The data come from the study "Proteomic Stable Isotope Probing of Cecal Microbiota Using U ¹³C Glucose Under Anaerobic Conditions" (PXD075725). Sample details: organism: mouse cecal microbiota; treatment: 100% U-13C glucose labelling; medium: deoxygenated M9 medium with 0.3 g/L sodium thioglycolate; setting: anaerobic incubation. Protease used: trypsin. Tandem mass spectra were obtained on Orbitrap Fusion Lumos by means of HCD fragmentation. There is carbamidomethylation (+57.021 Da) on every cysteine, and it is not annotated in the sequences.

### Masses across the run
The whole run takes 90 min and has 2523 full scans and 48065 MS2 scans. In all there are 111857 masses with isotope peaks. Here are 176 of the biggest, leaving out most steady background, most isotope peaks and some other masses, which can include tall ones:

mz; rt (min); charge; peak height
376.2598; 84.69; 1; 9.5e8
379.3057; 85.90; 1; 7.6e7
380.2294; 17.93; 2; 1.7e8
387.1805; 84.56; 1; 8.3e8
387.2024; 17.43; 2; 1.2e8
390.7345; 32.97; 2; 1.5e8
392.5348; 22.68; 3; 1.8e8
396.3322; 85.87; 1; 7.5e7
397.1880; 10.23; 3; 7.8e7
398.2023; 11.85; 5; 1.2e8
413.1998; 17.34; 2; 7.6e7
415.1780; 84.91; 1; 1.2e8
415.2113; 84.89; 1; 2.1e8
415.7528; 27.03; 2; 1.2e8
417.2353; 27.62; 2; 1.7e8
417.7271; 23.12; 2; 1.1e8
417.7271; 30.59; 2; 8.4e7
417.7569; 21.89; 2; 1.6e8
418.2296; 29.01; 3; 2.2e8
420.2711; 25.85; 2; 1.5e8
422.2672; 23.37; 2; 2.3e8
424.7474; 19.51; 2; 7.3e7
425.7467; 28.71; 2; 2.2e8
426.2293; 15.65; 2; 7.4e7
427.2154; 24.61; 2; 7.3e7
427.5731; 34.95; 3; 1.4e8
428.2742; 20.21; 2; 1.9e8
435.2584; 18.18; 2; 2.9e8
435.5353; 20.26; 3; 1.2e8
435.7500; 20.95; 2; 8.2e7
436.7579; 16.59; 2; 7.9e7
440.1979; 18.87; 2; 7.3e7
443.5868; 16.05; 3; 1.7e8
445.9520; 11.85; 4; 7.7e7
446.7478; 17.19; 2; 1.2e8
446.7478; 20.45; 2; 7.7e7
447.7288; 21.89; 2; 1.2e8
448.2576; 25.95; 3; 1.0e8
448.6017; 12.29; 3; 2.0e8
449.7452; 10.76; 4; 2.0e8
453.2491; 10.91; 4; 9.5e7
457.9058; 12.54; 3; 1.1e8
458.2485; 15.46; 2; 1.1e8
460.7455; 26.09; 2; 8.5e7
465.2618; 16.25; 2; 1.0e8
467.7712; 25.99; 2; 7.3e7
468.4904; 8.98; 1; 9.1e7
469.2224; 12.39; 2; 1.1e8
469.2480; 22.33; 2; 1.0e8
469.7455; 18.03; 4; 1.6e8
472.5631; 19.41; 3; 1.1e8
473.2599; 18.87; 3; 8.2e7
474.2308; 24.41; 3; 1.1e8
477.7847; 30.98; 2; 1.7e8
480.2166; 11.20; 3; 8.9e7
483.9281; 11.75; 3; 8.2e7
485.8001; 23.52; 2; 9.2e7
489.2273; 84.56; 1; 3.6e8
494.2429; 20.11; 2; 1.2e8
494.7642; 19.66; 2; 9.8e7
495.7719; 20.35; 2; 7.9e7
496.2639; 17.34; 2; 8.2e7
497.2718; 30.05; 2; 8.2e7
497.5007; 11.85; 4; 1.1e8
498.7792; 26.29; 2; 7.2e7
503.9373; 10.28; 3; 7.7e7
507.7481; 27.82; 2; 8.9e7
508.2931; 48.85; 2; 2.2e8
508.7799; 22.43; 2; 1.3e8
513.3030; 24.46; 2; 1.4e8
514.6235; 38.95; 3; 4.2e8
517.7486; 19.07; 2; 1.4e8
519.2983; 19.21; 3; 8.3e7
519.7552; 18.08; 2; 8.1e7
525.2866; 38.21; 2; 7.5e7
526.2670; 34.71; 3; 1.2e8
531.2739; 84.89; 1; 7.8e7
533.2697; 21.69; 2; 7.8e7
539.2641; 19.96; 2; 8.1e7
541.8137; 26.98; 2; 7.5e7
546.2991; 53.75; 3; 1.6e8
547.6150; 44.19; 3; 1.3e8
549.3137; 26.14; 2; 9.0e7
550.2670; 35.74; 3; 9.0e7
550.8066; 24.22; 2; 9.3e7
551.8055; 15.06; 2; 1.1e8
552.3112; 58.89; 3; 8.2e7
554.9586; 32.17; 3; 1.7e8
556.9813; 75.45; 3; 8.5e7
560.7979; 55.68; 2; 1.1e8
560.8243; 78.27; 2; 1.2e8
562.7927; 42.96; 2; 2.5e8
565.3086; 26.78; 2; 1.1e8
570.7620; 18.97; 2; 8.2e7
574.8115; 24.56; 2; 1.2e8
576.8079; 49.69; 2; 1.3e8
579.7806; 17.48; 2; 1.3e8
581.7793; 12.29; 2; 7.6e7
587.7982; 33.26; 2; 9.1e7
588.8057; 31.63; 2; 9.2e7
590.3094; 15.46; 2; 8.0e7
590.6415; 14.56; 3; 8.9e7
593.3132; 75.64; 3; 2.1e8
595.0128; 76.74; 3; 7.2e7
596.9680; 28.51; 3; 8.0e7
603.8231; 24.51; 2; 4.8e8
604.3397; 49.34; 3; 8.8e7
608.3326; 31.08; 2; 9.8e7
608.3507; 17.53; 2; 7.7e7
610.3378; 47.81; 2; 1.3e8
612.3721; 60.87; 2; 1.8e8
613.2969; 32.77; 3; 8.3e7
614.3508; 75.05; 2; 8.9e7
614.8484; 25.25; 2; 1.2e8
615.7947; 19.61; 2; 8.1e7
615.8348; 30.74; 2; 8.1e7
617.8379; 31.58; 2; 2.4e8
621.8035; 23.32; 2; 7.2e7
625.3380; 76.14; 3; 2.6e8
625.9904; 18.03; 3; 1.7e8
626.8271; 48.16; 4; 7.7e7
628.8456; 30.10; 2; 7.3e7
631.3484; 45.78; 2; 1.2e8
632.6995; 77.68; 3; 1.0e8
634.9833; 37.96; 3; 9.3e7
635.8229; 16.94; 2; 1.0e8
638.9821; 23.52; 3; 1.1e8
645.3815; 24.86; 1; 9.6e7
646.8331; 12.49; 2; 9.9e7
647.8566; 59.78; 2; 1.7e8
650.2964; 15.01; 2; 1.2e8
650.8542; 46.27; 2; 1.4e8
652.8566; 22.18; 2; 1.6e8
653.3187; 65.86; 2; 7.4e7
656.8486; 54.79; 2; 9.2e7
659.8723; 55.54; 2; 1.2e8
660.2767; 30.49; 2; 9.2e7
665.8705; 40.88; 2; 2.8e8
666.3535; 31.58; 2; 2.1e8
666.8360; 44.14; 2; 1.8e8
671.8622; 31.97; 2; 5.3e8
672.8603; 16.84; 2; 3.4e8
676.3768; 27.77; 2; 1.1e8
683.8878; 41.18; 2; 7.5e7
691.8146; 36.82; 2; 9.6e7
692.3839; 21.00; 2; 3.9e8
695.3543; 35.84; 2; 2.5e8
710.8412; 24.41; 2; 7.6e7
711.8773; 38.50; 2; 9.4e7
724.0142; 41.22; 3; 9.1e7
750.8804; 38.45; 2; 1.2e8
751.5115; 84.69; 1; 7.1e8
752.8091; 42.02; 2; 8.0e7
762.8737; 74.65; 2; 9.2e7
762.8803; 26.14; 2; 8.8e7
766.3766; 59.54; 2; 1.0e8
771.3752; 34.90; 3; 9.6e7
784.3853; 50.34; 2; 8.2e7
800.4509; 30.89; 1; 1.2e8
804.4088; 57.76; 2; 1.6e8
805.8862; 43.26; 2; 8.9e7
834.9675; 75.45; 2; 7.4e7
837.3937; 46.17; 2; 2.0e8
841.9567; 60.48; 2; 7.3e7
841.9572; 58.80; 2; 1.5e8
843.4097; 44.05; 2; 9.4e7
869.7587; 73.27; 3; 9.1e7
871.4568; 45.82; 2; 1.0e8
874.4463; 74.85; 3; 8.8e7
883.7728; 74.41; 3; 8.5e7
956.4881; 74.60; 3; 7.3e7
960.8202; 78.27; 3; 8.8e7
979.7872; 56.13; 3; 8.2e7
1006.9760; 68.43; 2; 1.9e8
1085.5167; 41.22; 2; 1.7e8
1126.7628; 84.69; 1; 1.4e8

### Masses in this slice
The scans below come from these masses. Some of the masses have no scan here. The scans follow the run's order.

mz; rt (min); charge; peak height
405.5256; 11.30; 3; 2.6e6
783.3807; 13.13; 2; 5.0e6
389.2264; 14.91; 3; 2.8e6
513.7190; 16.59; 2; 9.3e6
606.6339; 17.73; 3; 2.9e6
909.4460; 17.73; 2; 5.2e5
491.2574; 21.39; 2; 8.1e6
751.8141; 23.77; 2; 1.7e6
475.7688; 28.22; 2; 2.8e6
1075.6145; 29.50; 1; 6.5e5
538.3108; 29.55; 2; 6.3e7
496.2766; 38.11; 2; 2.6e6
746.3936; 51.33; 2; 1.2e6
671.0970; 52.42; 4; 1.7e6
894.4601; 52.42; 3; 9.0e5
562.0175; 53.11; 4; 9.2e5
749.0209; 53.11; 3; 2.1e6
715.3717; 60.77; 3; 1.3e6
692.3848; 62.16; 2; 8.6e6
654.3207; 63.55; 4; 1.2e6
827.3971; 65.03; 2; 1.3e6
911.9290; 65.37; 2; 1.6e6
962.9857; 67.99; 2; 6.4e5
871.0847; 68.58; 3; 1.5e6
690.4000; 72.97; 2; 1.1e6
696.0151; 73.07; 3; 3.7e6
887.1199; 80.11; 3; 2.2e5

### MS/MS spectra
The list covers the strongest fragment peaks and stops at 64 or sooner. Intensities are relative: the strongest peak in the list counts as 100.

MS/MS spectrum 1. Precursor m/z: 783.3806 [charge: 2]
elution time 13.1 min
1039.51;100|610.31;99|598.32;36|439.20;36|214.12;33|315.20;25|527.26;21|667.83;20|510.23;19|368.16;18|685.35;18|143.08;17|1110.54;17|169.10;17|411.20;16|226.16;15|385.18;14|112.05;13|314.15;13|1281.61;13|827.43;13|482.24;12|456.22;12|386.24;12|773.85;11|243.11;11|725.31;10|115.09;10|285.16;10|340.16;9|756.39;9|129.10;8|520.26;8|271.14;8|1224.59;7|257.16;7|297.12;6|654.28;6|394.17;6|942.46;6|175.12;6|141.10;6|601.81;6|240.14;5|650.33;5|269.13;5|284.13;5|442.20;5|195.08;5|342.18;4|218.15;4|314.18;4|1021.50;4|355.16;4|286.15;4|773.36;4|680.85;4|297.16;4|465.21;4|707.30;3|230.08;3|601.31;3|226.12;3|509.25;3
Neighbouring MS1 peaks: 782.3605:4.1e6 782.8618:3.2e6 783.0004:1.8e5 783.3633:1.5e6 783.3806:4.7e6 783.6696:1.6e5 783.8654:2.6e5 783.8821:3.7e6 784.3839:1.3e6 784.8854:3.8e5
Hits:
1. AAAAGNAPDAASPDAPKA - near certain, 99%
Ions assigned: 218.15: y2, 315.20: y3, 386.24: y4, 598.32: y6, 685.35: y7, 756.39: y8, 827.43: y9, 942.46: y10, 1039.51: y11, 520.26: y11 2+, 1110.54: y12, 1224.59: y13, 1281.61: y14, 143.08: b2, 214.12: b3, 285.16: b4, 342.18: b5, 456.22: b6, 527.26: b7, 1021.50: y11-H2O, 667.83: y15-H2O 2+, 439.20: b6-NH3, 509.25: b7-H2O, 510.23: b7-NH3, 115.09: a2, 257.16: a4, 314.18: a5, 141.10: AP-CO internal, 169.10: AP internal, 226.16: PK internal, 243.11: AGN internal, 271.14: AAAG internal, 284.13: APD internal, 314.15: AAGN internal, 340.16: GNAP internal, 355.16: APDA internal, 442.20: PDAAS internal

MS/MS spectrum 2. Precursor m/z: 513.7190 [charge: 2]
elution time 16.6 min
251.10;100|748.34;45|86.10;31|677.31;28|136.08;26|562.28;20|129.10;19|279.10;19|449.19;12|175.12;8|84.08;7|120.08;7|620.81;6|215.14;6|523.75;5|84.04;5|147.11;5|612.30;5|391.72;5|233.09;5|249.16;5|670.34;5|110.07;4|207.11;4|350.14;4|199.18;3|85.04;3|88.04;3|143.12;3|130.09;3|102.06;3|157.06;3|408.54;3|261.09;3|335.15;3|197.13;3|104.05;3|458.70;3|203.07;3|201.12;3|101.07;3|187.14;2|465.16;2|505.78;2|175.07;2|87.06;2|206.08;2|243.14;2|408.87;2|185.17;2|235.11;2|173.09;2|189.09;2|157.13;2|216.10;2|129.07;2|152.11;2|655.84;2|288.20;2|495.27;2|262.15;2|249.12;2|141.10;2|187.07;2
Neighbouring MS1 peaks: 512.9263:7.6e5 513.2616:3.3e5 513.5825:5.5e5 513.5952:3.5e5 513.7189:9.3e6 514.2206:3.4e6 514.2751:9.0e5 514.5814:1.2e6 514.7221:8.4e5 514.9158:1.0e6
Hits:
1. DYADLNCR - near certain, 99%
Ions assigned: 175.12: y1, 335.15: y2, 449.19: y3, 562.28: y4, 677.31: y5, 748.34: y6, 279.10: b2, 350.14: b3, 465.16: b4, 261.09: b2-H2O, 88.04: a1, 251.10: a2, 187.07: AD internal, 207.11: YA-CO internal, 235.11: YA internal, 86.10: L/I immonium, 87.06: N immonium, 136.08: Y immonium

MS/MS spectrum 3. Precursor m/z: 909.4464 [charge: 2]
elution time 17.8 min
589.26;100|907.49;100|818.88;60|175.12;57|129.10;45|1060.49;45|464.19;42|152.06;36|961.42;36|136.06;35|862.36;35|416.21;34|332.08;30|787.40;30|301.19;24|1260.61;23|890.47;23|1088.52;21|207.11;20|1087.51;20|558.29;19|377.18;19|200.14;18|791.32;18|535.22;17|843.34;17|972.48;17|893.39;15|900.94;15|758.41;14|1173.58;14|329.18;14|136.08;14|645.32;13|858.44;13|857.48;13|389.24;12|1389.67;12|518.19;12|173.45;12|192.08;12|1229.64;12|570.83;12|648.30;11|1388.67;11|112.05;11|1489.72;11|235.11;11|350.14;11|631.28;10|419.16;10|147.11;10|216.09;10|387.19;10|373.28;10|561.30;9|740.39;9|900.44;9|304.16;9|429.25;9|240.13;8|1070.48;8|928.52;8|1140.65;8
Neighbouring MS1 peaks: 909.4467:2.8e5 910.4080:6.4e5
Hits:
1. AKETGASIVVASDPDSDR - near certain, 99%
Ions assigned: 175.12: y1, 377.18: y3, 589.26: y5, 791.32: y7, 862.36: y8, 961.42: y9, 1060.49: y10, 1173.58: y11, 1260.61: y12, 1388.67: y14, 1489.72: y15, 200.14: b2, 329.18: b3, 558.29: b6, 645.32: b7, 758.41: b8, 857.48: b9, 1229.64: b13, 740.39: b8-H2O, 301.19: a3, 900.44: prec-H2O 2+, 900.94: prec-NH3 2+, 416.21: KETG internal, 1389.67: y14 isotope

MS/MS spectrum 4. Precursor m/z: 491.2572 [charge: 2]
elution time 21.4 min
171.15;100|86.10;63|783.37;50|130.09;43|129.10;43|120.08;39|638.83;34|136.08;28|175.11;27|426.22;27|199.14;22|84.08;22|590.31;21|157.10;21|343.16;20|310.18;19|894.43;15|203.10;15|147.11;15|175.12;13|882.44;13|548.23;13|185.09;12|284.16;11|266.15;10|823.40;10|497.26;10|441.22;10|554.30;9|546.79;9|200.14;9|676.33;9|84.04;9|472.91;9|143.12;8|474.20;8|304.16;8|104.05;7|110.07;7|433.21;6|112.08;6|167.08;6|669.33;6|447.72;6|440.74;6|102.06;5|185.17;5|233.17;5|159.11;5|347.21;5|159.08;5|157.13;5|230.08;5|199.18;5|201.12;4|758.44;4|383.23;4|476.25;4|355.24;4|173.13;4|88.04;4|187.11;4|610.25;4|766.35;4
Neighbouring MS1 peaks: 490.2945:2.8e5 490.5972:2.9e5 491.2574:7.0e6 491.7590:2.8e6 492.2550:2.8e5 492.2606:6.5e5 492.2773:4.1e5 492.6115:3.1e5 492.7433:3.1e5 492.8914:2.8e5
Hits:
1. VVNDLMYK - near certain, 99%
Ions assigned: 147.11: y1, 310.18: y2, 441.22: y3, 554.30: y4, 669.33: y5, 783.37: y6, 882.44: y7, 199.14: b2, 129.10: y1-H2O, 130.09: y1-NH3, 766.35: y6-NH3, 171.15: a2, 230.08: ND internal, 343.16: NDL internal, 474.20: NDLM internal, 84.08: K-NH3 immonium, 86.10: L/I immonium, 88.04: D immonium, 104.05: M immonium, 136.08: Y immonium

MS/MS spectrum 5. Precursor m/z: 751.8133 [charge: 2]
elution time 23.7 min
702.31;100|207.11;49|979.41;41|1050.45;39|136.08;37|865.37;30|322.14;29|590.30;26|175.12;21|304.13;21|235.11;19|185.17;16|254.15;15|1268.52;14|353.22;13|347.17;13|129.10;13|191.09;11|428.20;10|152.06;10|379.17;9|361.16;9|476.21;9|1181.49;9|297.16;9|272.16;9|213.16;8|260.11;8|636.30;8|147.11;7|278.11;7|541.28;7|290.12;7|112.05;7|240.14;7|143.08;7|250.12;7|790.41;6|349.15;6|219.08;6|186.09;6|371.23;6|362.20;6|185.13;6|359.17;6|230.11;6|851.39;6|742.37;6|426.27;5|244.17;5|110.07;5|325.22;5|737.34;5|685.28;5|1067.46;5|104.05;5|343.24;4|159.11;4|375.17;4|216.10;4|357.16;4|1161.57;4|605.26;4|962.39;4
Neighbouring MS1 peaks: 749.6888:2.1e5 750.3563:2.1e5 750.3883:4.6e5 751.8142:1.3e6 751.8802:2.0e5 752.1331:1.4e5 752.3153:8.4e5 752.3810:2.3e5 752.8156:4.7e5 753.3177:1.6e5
Hits:
1. AYSMANYPEEGDR - near certain, 99%
Ions assigned: 175.12: y1, 347.17: y3, 476.21: y4, 605.26: y5, 702.31: y6, 865.37: y7, 979.41: y8, 1050.45: y9, 1181.49: y10, 1268.52: y11, 235.11: b2, 322.14: b3, 685.28: y6-NH3, 962.39: y8-NH3, 304.13: b3-H2O, 207.11: a2, 186.09: AN internal, 191.09: SM-CO internal, 219.08: SM internal, 250.12: NY-CO internal, 278.11: NY internal, 290.12: SMA internal, 349.15: ANY internal, 375.17: NYP internal, 104.05: M immonium, 136.08: Y immonium

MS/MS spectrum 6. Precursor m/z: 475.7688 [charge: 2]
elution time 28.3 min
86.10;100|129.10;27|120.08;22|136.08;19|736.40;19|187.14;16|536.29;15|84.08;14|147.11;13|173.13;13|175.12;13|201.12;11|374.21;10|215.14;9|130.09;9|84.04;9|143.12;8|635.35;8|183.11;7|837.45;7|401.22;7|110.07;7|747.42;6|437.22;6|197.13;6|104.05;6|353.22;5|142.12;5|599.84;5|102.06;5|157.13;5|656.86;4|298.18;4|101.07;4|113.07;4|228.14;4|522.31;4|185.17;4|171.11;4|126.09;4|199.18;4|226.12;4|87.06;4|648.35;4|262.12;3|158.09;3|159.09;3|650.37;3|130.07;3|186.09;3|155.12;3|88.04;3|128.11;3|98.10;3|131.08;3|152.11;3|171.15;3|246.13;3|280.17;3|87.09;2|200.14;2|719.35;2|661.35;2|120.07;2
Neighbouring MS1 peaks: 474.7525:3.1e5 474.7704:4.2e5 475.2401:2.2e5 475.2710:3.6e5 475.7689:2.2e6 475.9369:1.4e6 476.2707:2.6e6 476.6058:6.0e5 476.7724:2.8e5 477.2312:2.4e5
Hits:
1. ITTVVFDR - near certain, 99%
Ions assigned: 175.12: y1, 437.22: y3, 536.29: y4, 635.35: y5, 736.40: y6, 837.45: y7, 215.14: b2, 158.09: y1-NH3, 197.13: b2-H2O, 298.18: b3-H2O, 187.14: a2, 173.13: TV-CO internal, 183.11: TV-H2O internal, 201.12: TV internal, 86.10: L/I immonium, 88.04: D immonium, 120.08: F immonium

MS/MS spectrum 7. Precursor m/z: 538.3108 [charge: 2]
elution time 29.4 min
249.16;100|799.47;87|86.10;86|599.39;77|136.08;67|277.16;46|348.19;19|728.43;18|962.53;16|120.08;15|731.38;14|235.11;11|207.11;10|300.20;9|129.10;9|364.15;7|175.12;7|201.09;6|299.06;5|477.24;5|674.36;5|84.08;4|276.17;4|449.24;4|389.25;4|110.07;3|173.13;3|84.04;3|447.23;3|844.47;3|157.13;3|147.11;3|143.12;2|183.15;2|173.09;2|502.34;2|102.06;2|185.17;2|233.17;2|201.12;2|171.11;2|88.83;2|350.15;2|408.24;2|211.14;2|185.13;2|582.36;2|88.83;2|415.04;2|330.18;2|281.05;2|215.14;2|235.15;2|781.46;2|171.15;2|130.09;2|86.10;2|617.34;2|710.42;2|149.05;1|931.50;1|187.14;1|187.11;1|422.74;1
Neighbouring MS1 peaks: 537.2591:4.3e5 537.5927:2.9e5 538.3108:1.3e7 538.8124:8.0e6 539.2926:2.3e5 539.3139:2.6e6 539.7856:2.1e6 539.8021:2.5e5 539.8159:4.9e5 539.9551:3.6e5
Hits:
1. IYAEPIITR - near certain, 99%
Ions assigned: 175.12: y1, 276.17: y2, 389.25: y3, 502.34: y4, 599.39: y5, 300.20: y5 2+, 728.43: y6, 799.47: y7, 962.53: y8, 277.16: b2, 348.19: b3, 477.24: b4, 582.36: y5-NH3, 710.42: y6-H2O, 781.46: y7-H2O, 330.18: b3-H2O, 249.16: a2, 449.24: a4, 173.09: AE-CO internal, 183.15: PI-CO internal, 187.14: IT-CO internal, 201.09: AE internal, 207.11: YA-CO internal, 211.14: PI internal, 215.14: IT internal, 235.11: YA internal, 364.15: YAE internal, 84.04: E-H2O immonium, 86.10: L/I immonium, 102.06: E immonium, 136.08: Y immonium

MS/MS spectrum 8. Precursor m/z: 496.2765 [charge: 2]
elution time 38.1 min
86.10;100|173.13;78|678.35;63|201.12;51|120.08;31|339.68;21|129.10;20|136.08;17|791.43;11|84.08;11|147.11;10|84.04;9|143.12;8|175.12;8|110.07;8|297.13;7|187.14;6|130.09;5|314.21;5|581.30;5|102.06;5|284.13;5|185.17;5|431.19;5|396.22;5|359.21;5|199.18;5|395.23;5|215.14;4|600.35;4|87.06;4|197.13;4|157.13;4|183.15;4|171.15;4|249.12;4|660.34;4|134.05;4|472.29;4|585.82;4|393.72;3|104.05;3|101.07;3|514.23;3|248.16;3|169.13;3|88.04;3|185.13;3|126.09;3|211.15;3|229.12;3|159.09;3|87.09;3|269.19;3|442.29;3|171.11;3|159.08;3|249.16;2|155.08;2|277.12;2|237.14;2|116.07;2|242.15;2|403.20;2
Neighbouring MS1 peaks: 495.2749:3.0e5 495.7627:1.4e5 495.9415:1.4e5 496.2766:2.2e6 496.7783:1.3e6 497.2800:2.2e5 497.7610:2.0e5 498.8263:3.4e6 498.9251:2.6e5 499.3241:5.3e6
Hits:
1. SLLPGEFTK - near certain, 99%
Ions assigned: 147.11: y1, 248.16: y2, 395.23: y3, 581.30: y5, 678.35: y6, 339.68: y6 2+, 791.43: y7, 396.22: y7 2+, 201.12: b2, 314.21: b3, 129.10: y1-H2O, 130.09: y1-NH3, 660.34: y6-H2O, 173.13: a2, 155.08: PG internal, 183.15: LP-CO internal, 211.15: LP internal, 249.12: FT internal, 277.12: EF internal, 284.13: PGE internal, 431.19: PGEF internal, 84.04: E-H2O immonium, 84.08: K-NH3 immonium, 86.10: L/I immonium, 102.06: E immonium, 120.08: F immonium

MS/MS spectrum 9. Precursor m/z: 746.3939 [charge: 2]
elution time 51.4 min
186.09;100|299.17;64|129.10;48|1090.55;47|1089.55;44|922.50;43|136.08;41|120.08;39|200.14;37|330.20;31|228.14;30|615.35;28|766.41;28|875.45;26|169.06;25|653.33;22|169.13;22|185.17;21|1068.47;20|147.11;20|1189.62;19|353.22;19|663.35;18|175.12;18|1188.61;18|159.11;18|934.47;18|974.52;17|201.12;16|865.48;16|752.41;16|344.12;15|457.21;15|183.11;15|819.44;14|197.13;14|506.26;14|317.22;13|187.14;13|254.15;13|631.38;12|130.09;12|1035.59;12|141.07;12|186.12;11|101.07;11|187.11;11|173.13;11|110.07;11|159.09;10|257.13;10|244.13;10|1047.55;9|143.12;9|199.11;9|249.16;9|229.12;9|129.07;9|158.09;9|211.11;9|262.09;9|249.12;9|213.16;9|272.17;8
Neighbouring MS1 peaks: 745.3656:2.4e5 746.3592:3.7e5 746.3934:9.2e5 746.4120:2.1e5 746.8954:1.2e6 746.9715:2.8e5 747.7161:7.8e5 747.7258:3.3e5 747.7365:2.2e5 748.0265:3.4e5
Hits:
1. INNDLGVIFSNGTK - near certain, 99%
Ions assigned: 147.11: y1, 506.26: y5, 653.33: y6, 766.41: y7, 865.48: y8, 922.50: y9, 1035.59: y10, 228.14: b2, 457.21: b4, 129.10: y1-H2O, 130.09: y1-NH3, 211.11: b2-NH3, 200.14: a2, 344.12: NND internal, 120.08: F immonium

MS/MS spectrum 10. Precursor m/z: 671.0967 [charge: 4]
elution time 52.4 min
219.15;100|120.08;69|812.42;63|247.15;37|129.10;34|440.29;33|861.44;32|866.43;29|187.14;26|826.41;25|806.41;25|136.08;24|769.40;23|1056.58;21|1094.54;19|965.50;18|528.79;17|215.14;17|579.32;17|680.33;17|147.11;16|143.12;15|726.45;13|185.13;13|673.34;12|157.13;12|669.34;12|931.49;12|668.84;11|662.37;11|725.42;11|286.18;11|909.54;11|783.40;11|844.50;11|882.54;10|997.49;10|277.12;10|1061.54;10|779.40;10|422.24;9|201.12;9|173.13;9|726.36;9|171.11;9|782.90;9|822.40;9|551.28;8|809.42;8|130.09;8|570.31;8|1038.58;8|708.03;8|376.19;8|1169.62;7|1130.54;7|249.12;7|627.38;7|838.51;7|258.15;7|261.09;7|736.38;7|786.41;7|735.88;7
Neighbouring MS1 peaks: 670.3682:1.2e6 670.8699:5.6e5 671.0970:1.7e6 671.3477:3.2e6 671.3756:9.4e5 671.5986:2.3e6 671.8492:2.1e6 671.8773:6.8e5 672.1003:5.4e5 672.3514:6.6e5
Hits:
1. VFEAIKENVSLDNKEVSVEEFQK - near certain, 99%
Ions assigned: 147.11: y1, 422.24: y3, 551.28: y4, 680.33: y5, 779.40: y6, 866.43: y7, 965.50: y8, 1094.54: y9, 668.84: y11 2+, 726.36: y12 2+, 782.90: y13 2+, 826.41: y14 2+, 997.49: y17 2+, 1061.54: y18 2+, 708.03: y18 3+, 769.40: y20 3+, 812.42: y21 3+, 861.44: y22 3+, 247.15: b2, 376.19: b3, 931.49: b8, 129.10: y1-H2O, 130.09: y1-NH3, 258.15: y2-NH3, 219.15: a2, 157.13: AI-CO internal, 173.13: SL-CO internal, 185.13: AI internal, 201.12: SL internal, 249.12: FE-CO internal, 277.12: FE internal, 286.18: VSV internal, 120.08: F immonium, 669.34: y11 2+ isotope, 783.40: y13 2+ isotope
Probably co-isolated: AVMEALDGLPPVK/2 at m/z 670.37, with 171.11: b2, 440.29: y4, 725.42: y7, 838.51: y8, 909.54: y9, 1038.58: y10, 1169.62: y11

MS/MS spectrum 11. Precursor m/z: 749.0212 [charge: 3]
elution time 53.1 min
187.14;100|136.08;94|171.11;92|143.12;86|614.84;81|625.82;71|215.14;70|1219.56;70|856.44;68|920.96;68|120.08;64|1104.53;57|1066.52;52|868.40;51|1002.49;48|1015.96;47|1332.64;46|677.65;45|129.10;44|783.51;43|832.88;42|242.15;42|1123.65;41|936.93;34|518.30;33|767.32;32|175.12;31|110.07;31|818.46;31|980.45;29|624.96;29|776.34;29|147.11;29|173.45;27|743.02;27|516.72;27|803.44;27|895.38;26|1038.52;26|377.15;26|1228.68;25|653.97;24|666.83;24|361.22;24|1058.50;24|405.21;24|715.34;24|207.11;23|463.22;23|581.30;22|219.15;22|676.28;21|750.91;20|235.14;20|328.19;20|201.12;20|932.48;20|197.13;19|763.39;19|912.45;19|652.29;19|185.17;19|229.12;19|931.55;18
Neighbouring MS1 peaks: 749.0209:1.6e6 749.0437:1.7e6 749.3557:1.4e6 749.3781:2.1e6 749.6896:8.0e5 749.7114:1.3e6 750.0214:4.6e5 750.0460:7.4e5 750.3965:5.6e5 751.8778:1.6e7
Hits:
1. TLASHALSIFGDHQDVMSCR - near certain, 99%
Ions assigned: 175.12: y1, 652.29: y5, 767.32: y6, 895.38: y7, 516.72: y8 2+, 676.28: y11 2+, 776.34: y13 2+, 832.88: y14 2+, 868.40: y15 2+, 936.93: y16 2+, 980.45: y17 2+, 653.97: y17 3+, 1015.96: y18 2+, 677.65: y18 3+, 715.34: y19 3+, 215.14: b2, 581.30: b6, 197.13: b2-H2O, 187.14: a2, 743.02: prec-H2O 3+, 405.21: SIFG internal, 110.07: H immonium, 120.08: F immonium

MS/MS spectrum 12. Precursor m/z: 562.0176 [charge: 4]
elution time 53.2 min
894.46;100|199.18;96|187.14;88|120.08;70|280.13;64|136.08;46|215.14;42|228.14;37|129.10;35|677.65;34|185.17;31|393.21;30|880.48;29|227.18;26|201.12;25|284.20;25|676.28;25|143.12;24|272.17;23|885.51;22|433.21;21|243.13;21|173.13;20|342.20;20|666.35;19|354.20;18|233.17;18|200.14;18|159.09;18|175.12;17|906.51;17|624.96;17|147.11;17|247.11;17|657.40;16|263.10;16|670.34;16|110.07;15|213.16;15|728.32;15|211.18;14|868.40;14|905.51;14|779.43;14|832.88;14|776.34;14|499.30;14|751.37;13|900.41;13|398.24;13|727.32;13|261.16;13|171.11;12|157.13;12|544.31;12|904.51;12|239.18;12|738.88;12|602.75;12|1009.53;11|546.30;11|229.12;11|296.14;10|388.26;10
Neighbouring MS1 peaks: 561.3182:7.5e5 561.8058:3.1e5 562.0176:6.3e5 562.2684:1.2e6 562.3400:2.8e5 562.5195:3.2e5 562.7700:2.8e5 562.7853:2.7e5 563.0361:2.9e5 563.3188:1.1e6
Hits:
1. TLASHALSIFGDHQDVMSCR - toss-up, 45%
2. SLATHALSIFGDHQDVM(+15.99)ACR - toss-up, 45%
Different peptides fit this precursor.
Ions assigned for the first candidate: 175.12: y1, 602.75: y10 2+, 676.28: y11 2+, 776.34: y13 2+, 832.88: y14 2+, 868.40: y15 2+, 624.96: y16 3+, 677.65: y18 3+, 215.14: b2, 187.14: a2, 296.14: ASH internal, 433.21: IFGD internal, 110.07: H immonium, 120.08: F immonium

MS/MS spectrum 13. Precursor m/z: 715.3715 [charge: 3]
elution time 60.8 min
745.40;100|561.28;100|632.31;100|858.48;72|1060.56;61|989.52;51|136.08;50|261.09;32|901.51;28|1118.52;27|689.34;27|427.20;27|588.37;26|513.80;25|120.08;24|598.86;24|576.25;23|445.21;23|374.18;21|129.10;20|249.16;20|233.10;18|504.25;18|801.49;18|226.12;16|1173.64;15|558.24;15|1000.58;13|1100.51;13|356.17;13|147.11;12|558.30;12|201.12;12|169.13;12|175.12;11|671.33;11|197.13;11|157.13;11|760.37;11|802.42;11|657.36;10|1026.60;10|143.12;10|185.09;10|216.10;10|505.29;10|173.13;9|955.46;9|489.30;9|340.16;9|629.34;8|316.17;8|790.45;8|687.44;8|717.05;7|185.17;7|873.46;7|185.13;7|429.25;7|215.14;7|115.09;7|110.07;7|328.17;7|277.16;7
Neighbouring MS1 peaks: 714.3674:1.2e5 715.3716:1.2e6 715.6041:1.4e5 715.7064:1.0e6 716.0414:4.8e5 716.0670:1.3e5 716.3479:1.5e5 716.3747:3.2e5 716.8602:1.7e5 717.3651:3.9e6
Hits:
1. YLIDHPESYPQNVVSALAK - very likely, 90%
Ions assigned: 147.11: y1, 489.30: y5, 588.37: y6, 687.44: y7, 801.49: y8, 1026.60: y10, 513.80: y10 2+, 277.16: b2, 955.46: b8, 1118.52: b9, 129.10: y1-H2O, 201.12: y2-NH3, 505.29: y10-NH3 2+, 1100.51: b9-H2O, 249.16: a2, 110.07: H immonium, 136.08: Y immonium

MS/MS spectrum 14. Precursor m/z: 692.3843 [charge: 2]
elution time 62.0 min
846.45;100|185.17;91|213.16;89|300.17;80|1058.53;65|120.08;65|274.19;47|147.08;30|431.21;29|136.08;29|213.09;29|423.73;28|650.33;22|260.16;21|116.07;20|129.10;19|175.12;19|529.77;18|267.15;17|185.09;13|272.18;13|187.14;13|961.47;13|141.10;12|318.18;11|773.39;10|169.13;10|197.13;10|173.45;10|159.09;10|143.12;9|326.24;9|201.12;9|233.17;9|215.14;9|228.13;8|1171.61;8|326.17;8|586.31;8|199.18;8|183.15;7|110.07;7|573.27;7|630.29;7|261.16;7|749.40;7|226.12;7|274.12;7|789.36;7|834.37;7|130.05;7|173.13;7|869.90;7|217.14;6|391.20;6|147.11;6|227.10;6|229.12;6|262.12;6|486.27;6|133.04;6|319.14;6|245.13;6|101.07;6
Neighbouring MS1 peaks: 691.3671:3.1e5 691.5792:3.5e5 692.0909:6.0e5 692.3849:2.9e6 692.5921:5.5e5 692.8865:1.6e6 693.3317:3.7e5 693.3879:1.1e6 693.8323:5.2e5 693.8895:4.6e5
Hits:
1. VILPDPVFNDVR - near certain, 99%
Ions assigned: 175.12: y1, 274.19: y2, 650.33: y5, 749.40: y6, 846.45: y7, 423.73: y7 2+, 961.47: y8, 1058.53: y9, 529.77: y9 2+, 1171.61: y10, 586.31: y10 2+, 213.16: b2, 326.24: b3, 185.17: a2, 169.13: PV-CO internal, 185.09: PD-CO internal, 197.13: PV internal, 213.09: PD internal, 262.12: FN internal, 326.17: LPD internal, 573.27: PVFND internal, 120.08: F immonium

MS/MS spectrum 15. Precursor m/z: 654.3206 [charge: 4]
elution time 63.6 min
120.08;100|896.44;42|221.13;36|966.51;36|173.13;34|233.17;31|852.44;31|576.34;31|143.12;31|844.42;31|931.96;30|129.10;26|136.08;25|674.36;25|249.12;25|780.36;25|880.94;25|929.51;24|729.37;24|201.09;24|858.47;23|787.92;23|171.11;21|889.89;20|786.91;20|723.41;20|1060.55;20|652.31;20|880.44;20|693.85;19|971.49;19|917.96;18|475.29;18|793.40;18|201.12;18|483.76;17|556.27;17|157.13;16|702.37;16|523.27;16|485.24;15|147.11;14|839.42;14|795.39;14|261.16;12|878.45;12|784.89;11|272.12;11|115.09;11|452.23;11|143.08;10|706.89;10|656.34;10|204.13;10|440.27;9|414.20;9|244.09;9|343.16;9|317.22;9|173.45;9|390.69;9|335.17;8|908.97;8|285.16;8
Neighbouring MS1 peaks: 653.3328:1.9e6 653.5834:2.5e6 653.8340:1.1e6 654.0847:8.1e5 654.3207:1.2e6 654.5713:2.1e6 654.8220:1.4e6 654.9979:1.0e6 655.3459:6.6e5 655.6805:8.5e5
Hits:
1. TGHGVAEQFDCYGKIDIFTGTLGK - near certain, 99%
Ions assigned: 147.11: y1, 204.13: y2, 317.22: y3, 475.29: y5, 576.34: y6, 723.41: y7, 706.89: y13 2+, 786.91: y14 2+, 844.42: y15 2+, 917.96: y16 2+, 452.23: b5, 523.27: b6, 652.31: b7, 780.36: b8, 390.69: b8 2+, 889.89: b16 2+, 129.10: y1-H2O, 201.12: y4-NH3 2+, 120.08: F immonium, 136.08: Y immonium

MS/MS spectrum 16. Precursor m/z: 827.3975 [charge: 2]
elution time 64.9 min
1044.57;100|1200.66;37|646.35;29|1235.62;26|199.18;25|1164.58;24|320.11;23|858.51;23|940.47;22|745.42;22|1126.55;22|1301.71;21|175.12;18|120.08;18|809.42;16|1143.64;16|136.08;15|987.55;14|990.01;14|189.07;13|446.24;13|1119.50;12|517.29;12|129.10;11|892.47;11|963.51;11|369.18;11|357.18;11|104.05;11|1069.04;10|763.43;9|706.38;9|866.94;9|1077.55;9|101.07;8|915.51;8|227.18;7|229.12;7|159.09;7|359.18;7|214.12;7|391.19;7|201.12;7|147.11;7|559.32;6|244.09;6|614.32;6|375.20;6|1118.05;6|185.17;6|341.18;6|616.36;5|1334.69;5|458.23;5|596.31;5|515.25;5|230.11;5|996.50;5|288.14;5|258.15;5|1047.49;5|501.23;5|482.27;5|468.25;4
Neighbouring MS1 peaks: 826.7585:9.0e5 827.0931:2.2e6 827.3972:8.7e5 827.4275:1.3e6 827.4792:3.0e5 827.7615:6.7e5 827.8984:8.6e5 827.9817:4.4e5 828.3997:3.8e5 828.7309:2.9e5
Hits:
1. MGMVASNAEFVGWVR - near certain, 99%
Ions assigned: 175.12: y1, 517.29: y4, 616.36: y5, 763.43: y6, 892.47: y7, 963.51: y8, 1077.55: y9, 1164.58: y10, 1235.62: y11, 1334.69: y12, 189.07: b2, 320.11: b3, 1119.50: b11-H2O, 258.15: VAS internal, 288.14: GMV internal, 359.18: GMVA internal, 104.05: M immonium, 120.08: F immonium, 159.09: W immonium

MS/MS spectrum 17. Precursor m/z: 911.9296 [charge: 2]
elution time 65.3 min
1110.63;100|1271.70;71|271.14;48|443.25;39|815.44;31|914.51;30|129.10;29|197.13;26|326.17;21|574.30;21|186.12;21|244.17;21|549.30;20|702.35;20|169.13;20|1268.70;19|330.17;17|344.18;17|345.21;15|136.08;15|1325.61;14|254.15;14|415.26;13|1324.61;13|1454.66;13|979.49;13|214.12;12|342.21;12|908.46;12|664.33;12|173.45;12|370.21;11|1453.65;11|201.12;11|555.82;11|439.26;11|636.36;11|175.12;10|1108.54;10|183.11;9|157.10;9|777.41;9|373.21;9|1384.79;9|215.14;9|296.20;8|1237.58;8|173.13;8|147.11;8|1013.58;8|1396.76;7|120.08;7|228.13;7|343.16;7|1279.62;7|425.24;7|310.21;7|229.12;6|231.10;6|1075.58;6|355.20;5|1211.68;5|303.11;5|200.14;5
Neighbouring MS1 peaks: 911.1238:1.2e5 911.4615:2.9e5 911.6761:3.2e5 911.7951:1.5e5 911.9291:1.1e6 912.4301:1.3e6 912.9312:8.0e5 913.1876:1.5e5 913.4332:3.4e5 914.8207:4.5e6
Hits:
1. GVNVESEEAMIDGFTPK - near certain, 99%
Ions assigned: 147.11: y1, 244.17: y2, 345.21: y3, 549.30: y5, 664.33: y6, 777.41: y7, 908.46: y8, 979.49: y9, 1108.54: y10, 1237.58: y11, 1324.61: y12, 1453.65: y13, 157.10: b2, 271.14: b3, 370.21: b4, 129.10: a2, 342.21: a4, 343.16: NVE internal, 120.08: F immonium, 1325.61: y12 isotope, 1454.66: y13 isotope

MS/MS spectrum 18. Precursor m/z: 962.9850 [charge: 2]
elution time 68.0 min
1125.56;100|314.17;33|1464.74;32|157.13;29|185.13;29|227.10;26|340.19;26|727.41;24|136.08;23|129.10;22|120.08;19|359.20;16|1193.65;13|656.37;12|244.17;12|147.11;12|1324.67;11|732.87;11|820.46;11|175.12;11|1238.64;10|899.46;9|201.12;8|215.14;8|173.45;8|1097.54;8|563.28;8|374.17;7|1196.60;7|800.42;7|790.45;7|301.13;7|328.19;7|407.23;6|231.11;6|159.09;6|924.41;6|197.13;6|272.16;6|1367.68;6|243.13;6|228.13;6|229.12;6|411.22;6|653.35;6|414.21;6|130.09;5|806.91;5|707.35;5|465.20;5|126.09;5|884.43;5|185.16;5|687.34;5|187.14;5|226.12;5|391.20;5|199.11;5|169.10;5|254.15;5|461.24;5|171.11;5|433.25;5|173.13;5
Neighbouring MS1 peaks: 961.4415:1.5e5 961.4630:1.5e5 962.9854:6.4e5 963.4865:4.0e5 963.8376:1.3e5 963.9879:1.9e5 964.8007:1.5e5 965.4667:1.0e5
Hits:
1. ALEFPELPEGDAPSLPSR - near certain, 99%
Ions assigned: 175.12: y1, 359.20: y3, 656.37: y6, 727.41: y7, 899.46: y9, 1125.56: y11, 563.28: y11 2+, 1238.64: y12, 1367.68: y13, 1464.74: y14, 732.87: y14 2+, 185.13: b2, 314.17: b3, 461.24: b4, 687.34: b6, 800.42: b7, 157.13: a2, 433.25: a4, 169.10: AP internal, 173.13: SL-CO internal, 199.11: PE-CO internal, 201.12: SL internal, 215.14: LE-CO internal, 227.10: PE internal, 243.13: LE internal, 340.19: PEL internal, 374.17: EFP internal, 120.08: F immonium

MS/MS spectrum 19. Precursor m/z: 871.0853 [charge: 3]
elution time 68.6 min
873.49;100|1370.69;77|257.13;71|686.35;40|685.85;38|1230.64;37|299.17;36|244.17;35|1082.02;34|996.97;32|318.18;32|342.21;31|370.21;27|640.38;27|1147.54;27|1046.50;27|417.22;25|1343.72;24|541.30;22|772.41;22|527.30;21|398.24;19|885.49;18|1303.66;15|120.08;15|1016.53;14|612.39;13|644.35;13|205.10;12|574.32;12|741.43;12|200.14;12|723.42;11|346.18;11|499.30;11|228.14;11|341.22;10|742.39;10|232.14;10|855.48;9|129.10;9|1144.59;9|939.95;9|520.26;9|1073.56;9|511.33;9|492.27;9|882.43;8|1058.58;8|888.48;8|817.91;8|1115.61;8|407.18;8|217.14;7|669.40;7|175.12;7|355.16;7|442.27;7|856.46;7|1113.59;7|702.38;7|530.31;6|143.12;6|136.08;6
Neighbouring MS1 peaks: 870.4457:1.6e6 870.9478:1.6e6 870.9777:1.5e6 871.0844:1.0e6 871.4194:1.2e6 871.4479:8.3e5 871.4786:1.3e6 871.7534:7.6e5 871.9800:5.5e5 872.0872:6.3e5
Hits:
1. FGIMAVNDESMITEFQEKPAEPK - near certain, 99%
Ions assigned: 244.17: y2, 541.30: y5, 669.40: y6, 1073.56: y9, 1303.66: y11, 817.91: y14 2+, 882.43: y15 2+, 939.95: y16 2+, 996.97: y17 2+, 1046.50: y18 2+, 1082.02: y19 2+, 1147.54: y20 2+, 205.10: b2, 318.18: b3, 520.26: b5, 129.10: y1-H2O, 492.27: a5, 120.08: F immonium
Probably co-isolated: AANLPEQMIQNIANGR/2 at m/z 870.45, with 175.12: y1, 232.14: y2, 257.13: b3, 346.18: y3, 370.21: b4, 417.22: y4, 530.31: y5, 644.35: y6, 772.41: y7, 885.49: y8, 1016.53: y9, 1144.59: y10, 1370.69: y12

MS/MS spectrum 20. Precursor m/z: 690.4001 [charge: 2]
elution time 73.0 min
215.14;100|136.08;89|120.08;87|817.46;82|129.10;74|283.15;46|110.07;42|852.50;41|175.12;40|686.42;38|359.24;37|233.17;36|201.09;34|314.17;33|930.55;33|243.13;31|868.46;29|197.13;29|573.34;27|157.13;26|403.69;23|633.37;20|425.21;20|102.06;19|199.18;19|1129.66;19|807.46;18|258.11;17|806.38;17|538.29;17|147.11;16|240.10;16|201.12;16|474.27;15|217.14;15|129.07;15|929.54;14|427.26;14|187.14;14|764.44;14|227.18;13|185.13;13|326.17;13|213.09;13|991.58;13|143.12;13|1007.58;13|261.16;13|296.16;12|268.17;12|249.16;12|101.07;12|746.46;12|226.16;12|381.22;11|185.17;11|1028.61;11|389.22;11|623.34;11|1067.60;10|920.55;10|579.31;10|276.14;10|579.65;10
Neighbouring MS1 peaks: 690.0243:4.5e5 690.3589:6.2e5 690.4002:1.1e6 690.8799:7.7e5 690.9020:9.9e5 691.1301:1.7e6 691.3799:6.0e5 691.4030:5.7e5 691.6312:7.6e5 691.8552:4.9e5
Hits:
1. IFQAIAIIEYAK - near certain, 99%
Ions assigned: 147.11: y1, 381.22: y3, 623.34: y5, 807.46: y7, 920.55: y8, 991.58: y9, 261.16: b2, 389.22: b3, 573.34: b5, 129.10: y1-H2O, 201.12: y2-NH3, 233.17: a2, 427.26: AIIE internal, 101.07: Q immonium, 102.06: E immonium, 120.08: F immonium, 136.08: Y immonium

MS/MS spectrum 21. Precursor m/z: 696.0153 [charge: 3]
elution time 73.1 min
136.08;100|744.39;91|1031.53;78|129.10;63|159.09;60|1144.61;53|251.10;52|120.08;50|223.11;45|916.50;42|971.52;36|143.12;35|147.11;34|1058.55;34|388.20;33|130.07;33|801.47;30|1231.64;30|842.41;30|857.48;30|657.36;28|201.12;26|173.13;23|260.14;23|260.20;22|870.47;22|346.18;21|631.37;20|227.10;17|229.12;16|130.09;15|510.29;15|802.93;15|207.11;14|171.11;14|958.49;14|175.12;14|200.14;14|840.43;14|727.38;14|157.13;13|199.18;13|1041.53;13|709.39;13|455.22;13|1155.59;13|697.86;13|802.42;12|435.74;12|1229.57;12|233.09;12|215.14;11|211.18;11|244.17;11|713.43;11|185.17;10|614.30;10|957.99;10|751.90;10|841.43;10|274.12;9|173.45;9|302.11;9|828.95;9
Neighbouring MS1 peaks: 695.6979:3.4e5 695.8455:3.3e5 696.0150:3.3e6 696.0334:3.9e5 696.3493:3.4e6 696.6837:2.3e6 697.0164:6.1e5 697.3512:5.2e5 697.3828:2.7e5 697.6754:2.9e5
Hits:
1. MKQPEIDWSNLSFSYLK - near certain, 99%
Ions assigned: 147.11: y1, 260.20: y2, 510.29: y4, 657.36: y5, 744.39: y6, 857.48: y7, 971.52: y8, 1058.55: y9, 260.14: b2, 388.20: b3, 614.30: b5, 727.38: b6, 842.41: b7, 1229.57: b10, 129.10: y1-H2O, 130.09: y1-NH3, 1041.53: y9-NH3, 173.13: LS-CO internal, 201.12: LS internal, 223.11: SY-CO internal, 227.10: PE internal, 229.12: ID internal, 233.09: SY-H2O internal, 251.10: SY internal, 274.12: WS internal, 302.11: DW internal, 455.22: PEID internal, 120.08: F immonium, 136.08: Y immonium, 159.09: W immonium

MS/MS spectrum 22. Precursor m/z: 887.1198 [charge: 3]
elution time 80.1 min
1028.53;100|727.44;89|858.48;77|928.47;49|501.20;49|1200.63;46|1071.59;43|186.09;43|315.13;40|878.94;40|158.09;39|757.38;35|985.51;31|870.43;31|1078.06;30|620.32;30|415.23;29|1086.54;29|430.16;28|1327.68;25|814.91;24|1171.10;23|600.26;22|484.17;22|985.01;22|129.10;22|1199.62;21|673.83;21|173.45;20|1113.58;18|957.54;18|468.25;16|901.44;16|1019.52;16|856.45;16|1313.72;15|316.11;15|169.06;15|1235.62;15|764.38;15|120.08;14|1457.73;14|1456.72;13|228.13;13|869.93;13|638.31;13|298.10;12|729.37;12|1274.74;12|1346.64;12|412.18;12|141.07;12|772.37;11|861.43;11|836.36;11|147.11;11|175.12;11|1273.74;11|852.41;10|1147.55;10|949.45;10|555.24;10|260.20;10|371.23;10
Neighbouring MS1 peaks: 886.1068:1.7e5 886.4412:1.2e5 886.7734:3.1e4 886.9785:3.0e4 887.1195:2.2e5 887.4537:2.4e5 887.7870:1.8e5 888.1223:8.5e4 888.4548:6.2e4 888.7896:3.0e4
Hits:
1. TGKQPMEVFEQALENVMPQLELK - near certain, 99%
Ions assigned: 147.11: y1, 260.20: y2, 727.44: y6, 858.48: y7, 957.54: y8, 1071.59: y9, 1200.63: y10, 1313.72: y11, 415.23: b4, 772.37: b7, 1147.55: b10, 638.31: b11 2+, 1346.64: b12, 673.83: b12 2+, 901.44: b16 2+, 129.10: y1-H2O, 371.23: y3-H2O, 141.07: b2-H2O, 468.25: PQLE internal, 120.08: F immonium

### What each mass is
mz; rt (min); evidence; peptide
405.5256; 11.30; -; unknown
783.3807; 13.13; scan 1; AAAAGNAPDAASPDAPKA
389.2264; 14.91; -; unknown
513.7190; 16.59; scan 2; DYADLNCR
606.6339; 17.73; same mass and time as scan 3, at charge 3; AKETGASIVVASDPDSDR
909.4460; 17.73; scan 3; AKETGASIVVASDPDSDR
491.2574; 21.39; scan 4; VVNDLMYK
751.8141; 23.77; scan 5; AYSMANYPEEGDR
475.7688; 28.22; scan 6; ITTVVFDR
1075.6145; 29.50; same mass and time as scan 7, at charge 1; IYAEPIITR
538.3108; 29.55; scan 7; IYAEPIITR
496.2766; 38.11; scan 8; SLLPGEFTK
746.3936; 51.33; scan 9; INNDLGVIFSNGTK
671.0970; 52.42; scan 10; VFEAIKENVSLDNKEVSVEEFQK
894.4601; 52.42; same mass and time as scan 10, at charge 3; VFEAIKENVSLDNKEVSVEEFQK
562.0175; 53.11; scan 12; TLASHALSIFGDHQDVMSCR (only a guess)
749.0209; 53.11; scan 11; TLASHALSIFGDHQDVMSCR
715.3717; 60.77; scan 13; YLIDHPESYPQNVVSALAK
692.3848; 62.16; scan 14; VILPDPVFNDVR
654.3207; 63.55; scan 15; TGHGVAEQFDCYGKIDIFTGTLGK
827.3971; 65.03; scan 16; MGMVASNAEFVGWVR
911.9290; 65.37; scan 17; GVNVESEEAMIDGFTPK
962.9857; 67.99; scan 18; ALEFPELPEGDAPSLPSR
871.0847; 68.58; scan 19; FGIMAVNDESMITEFQEKPAEPK
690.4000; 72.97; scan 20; IFQAIAIIEYAK
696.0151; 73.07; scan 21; MKQPEIDWSNLSFSYLK
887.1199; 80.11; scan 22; TGKQPMEVFEQALENVMPQLELK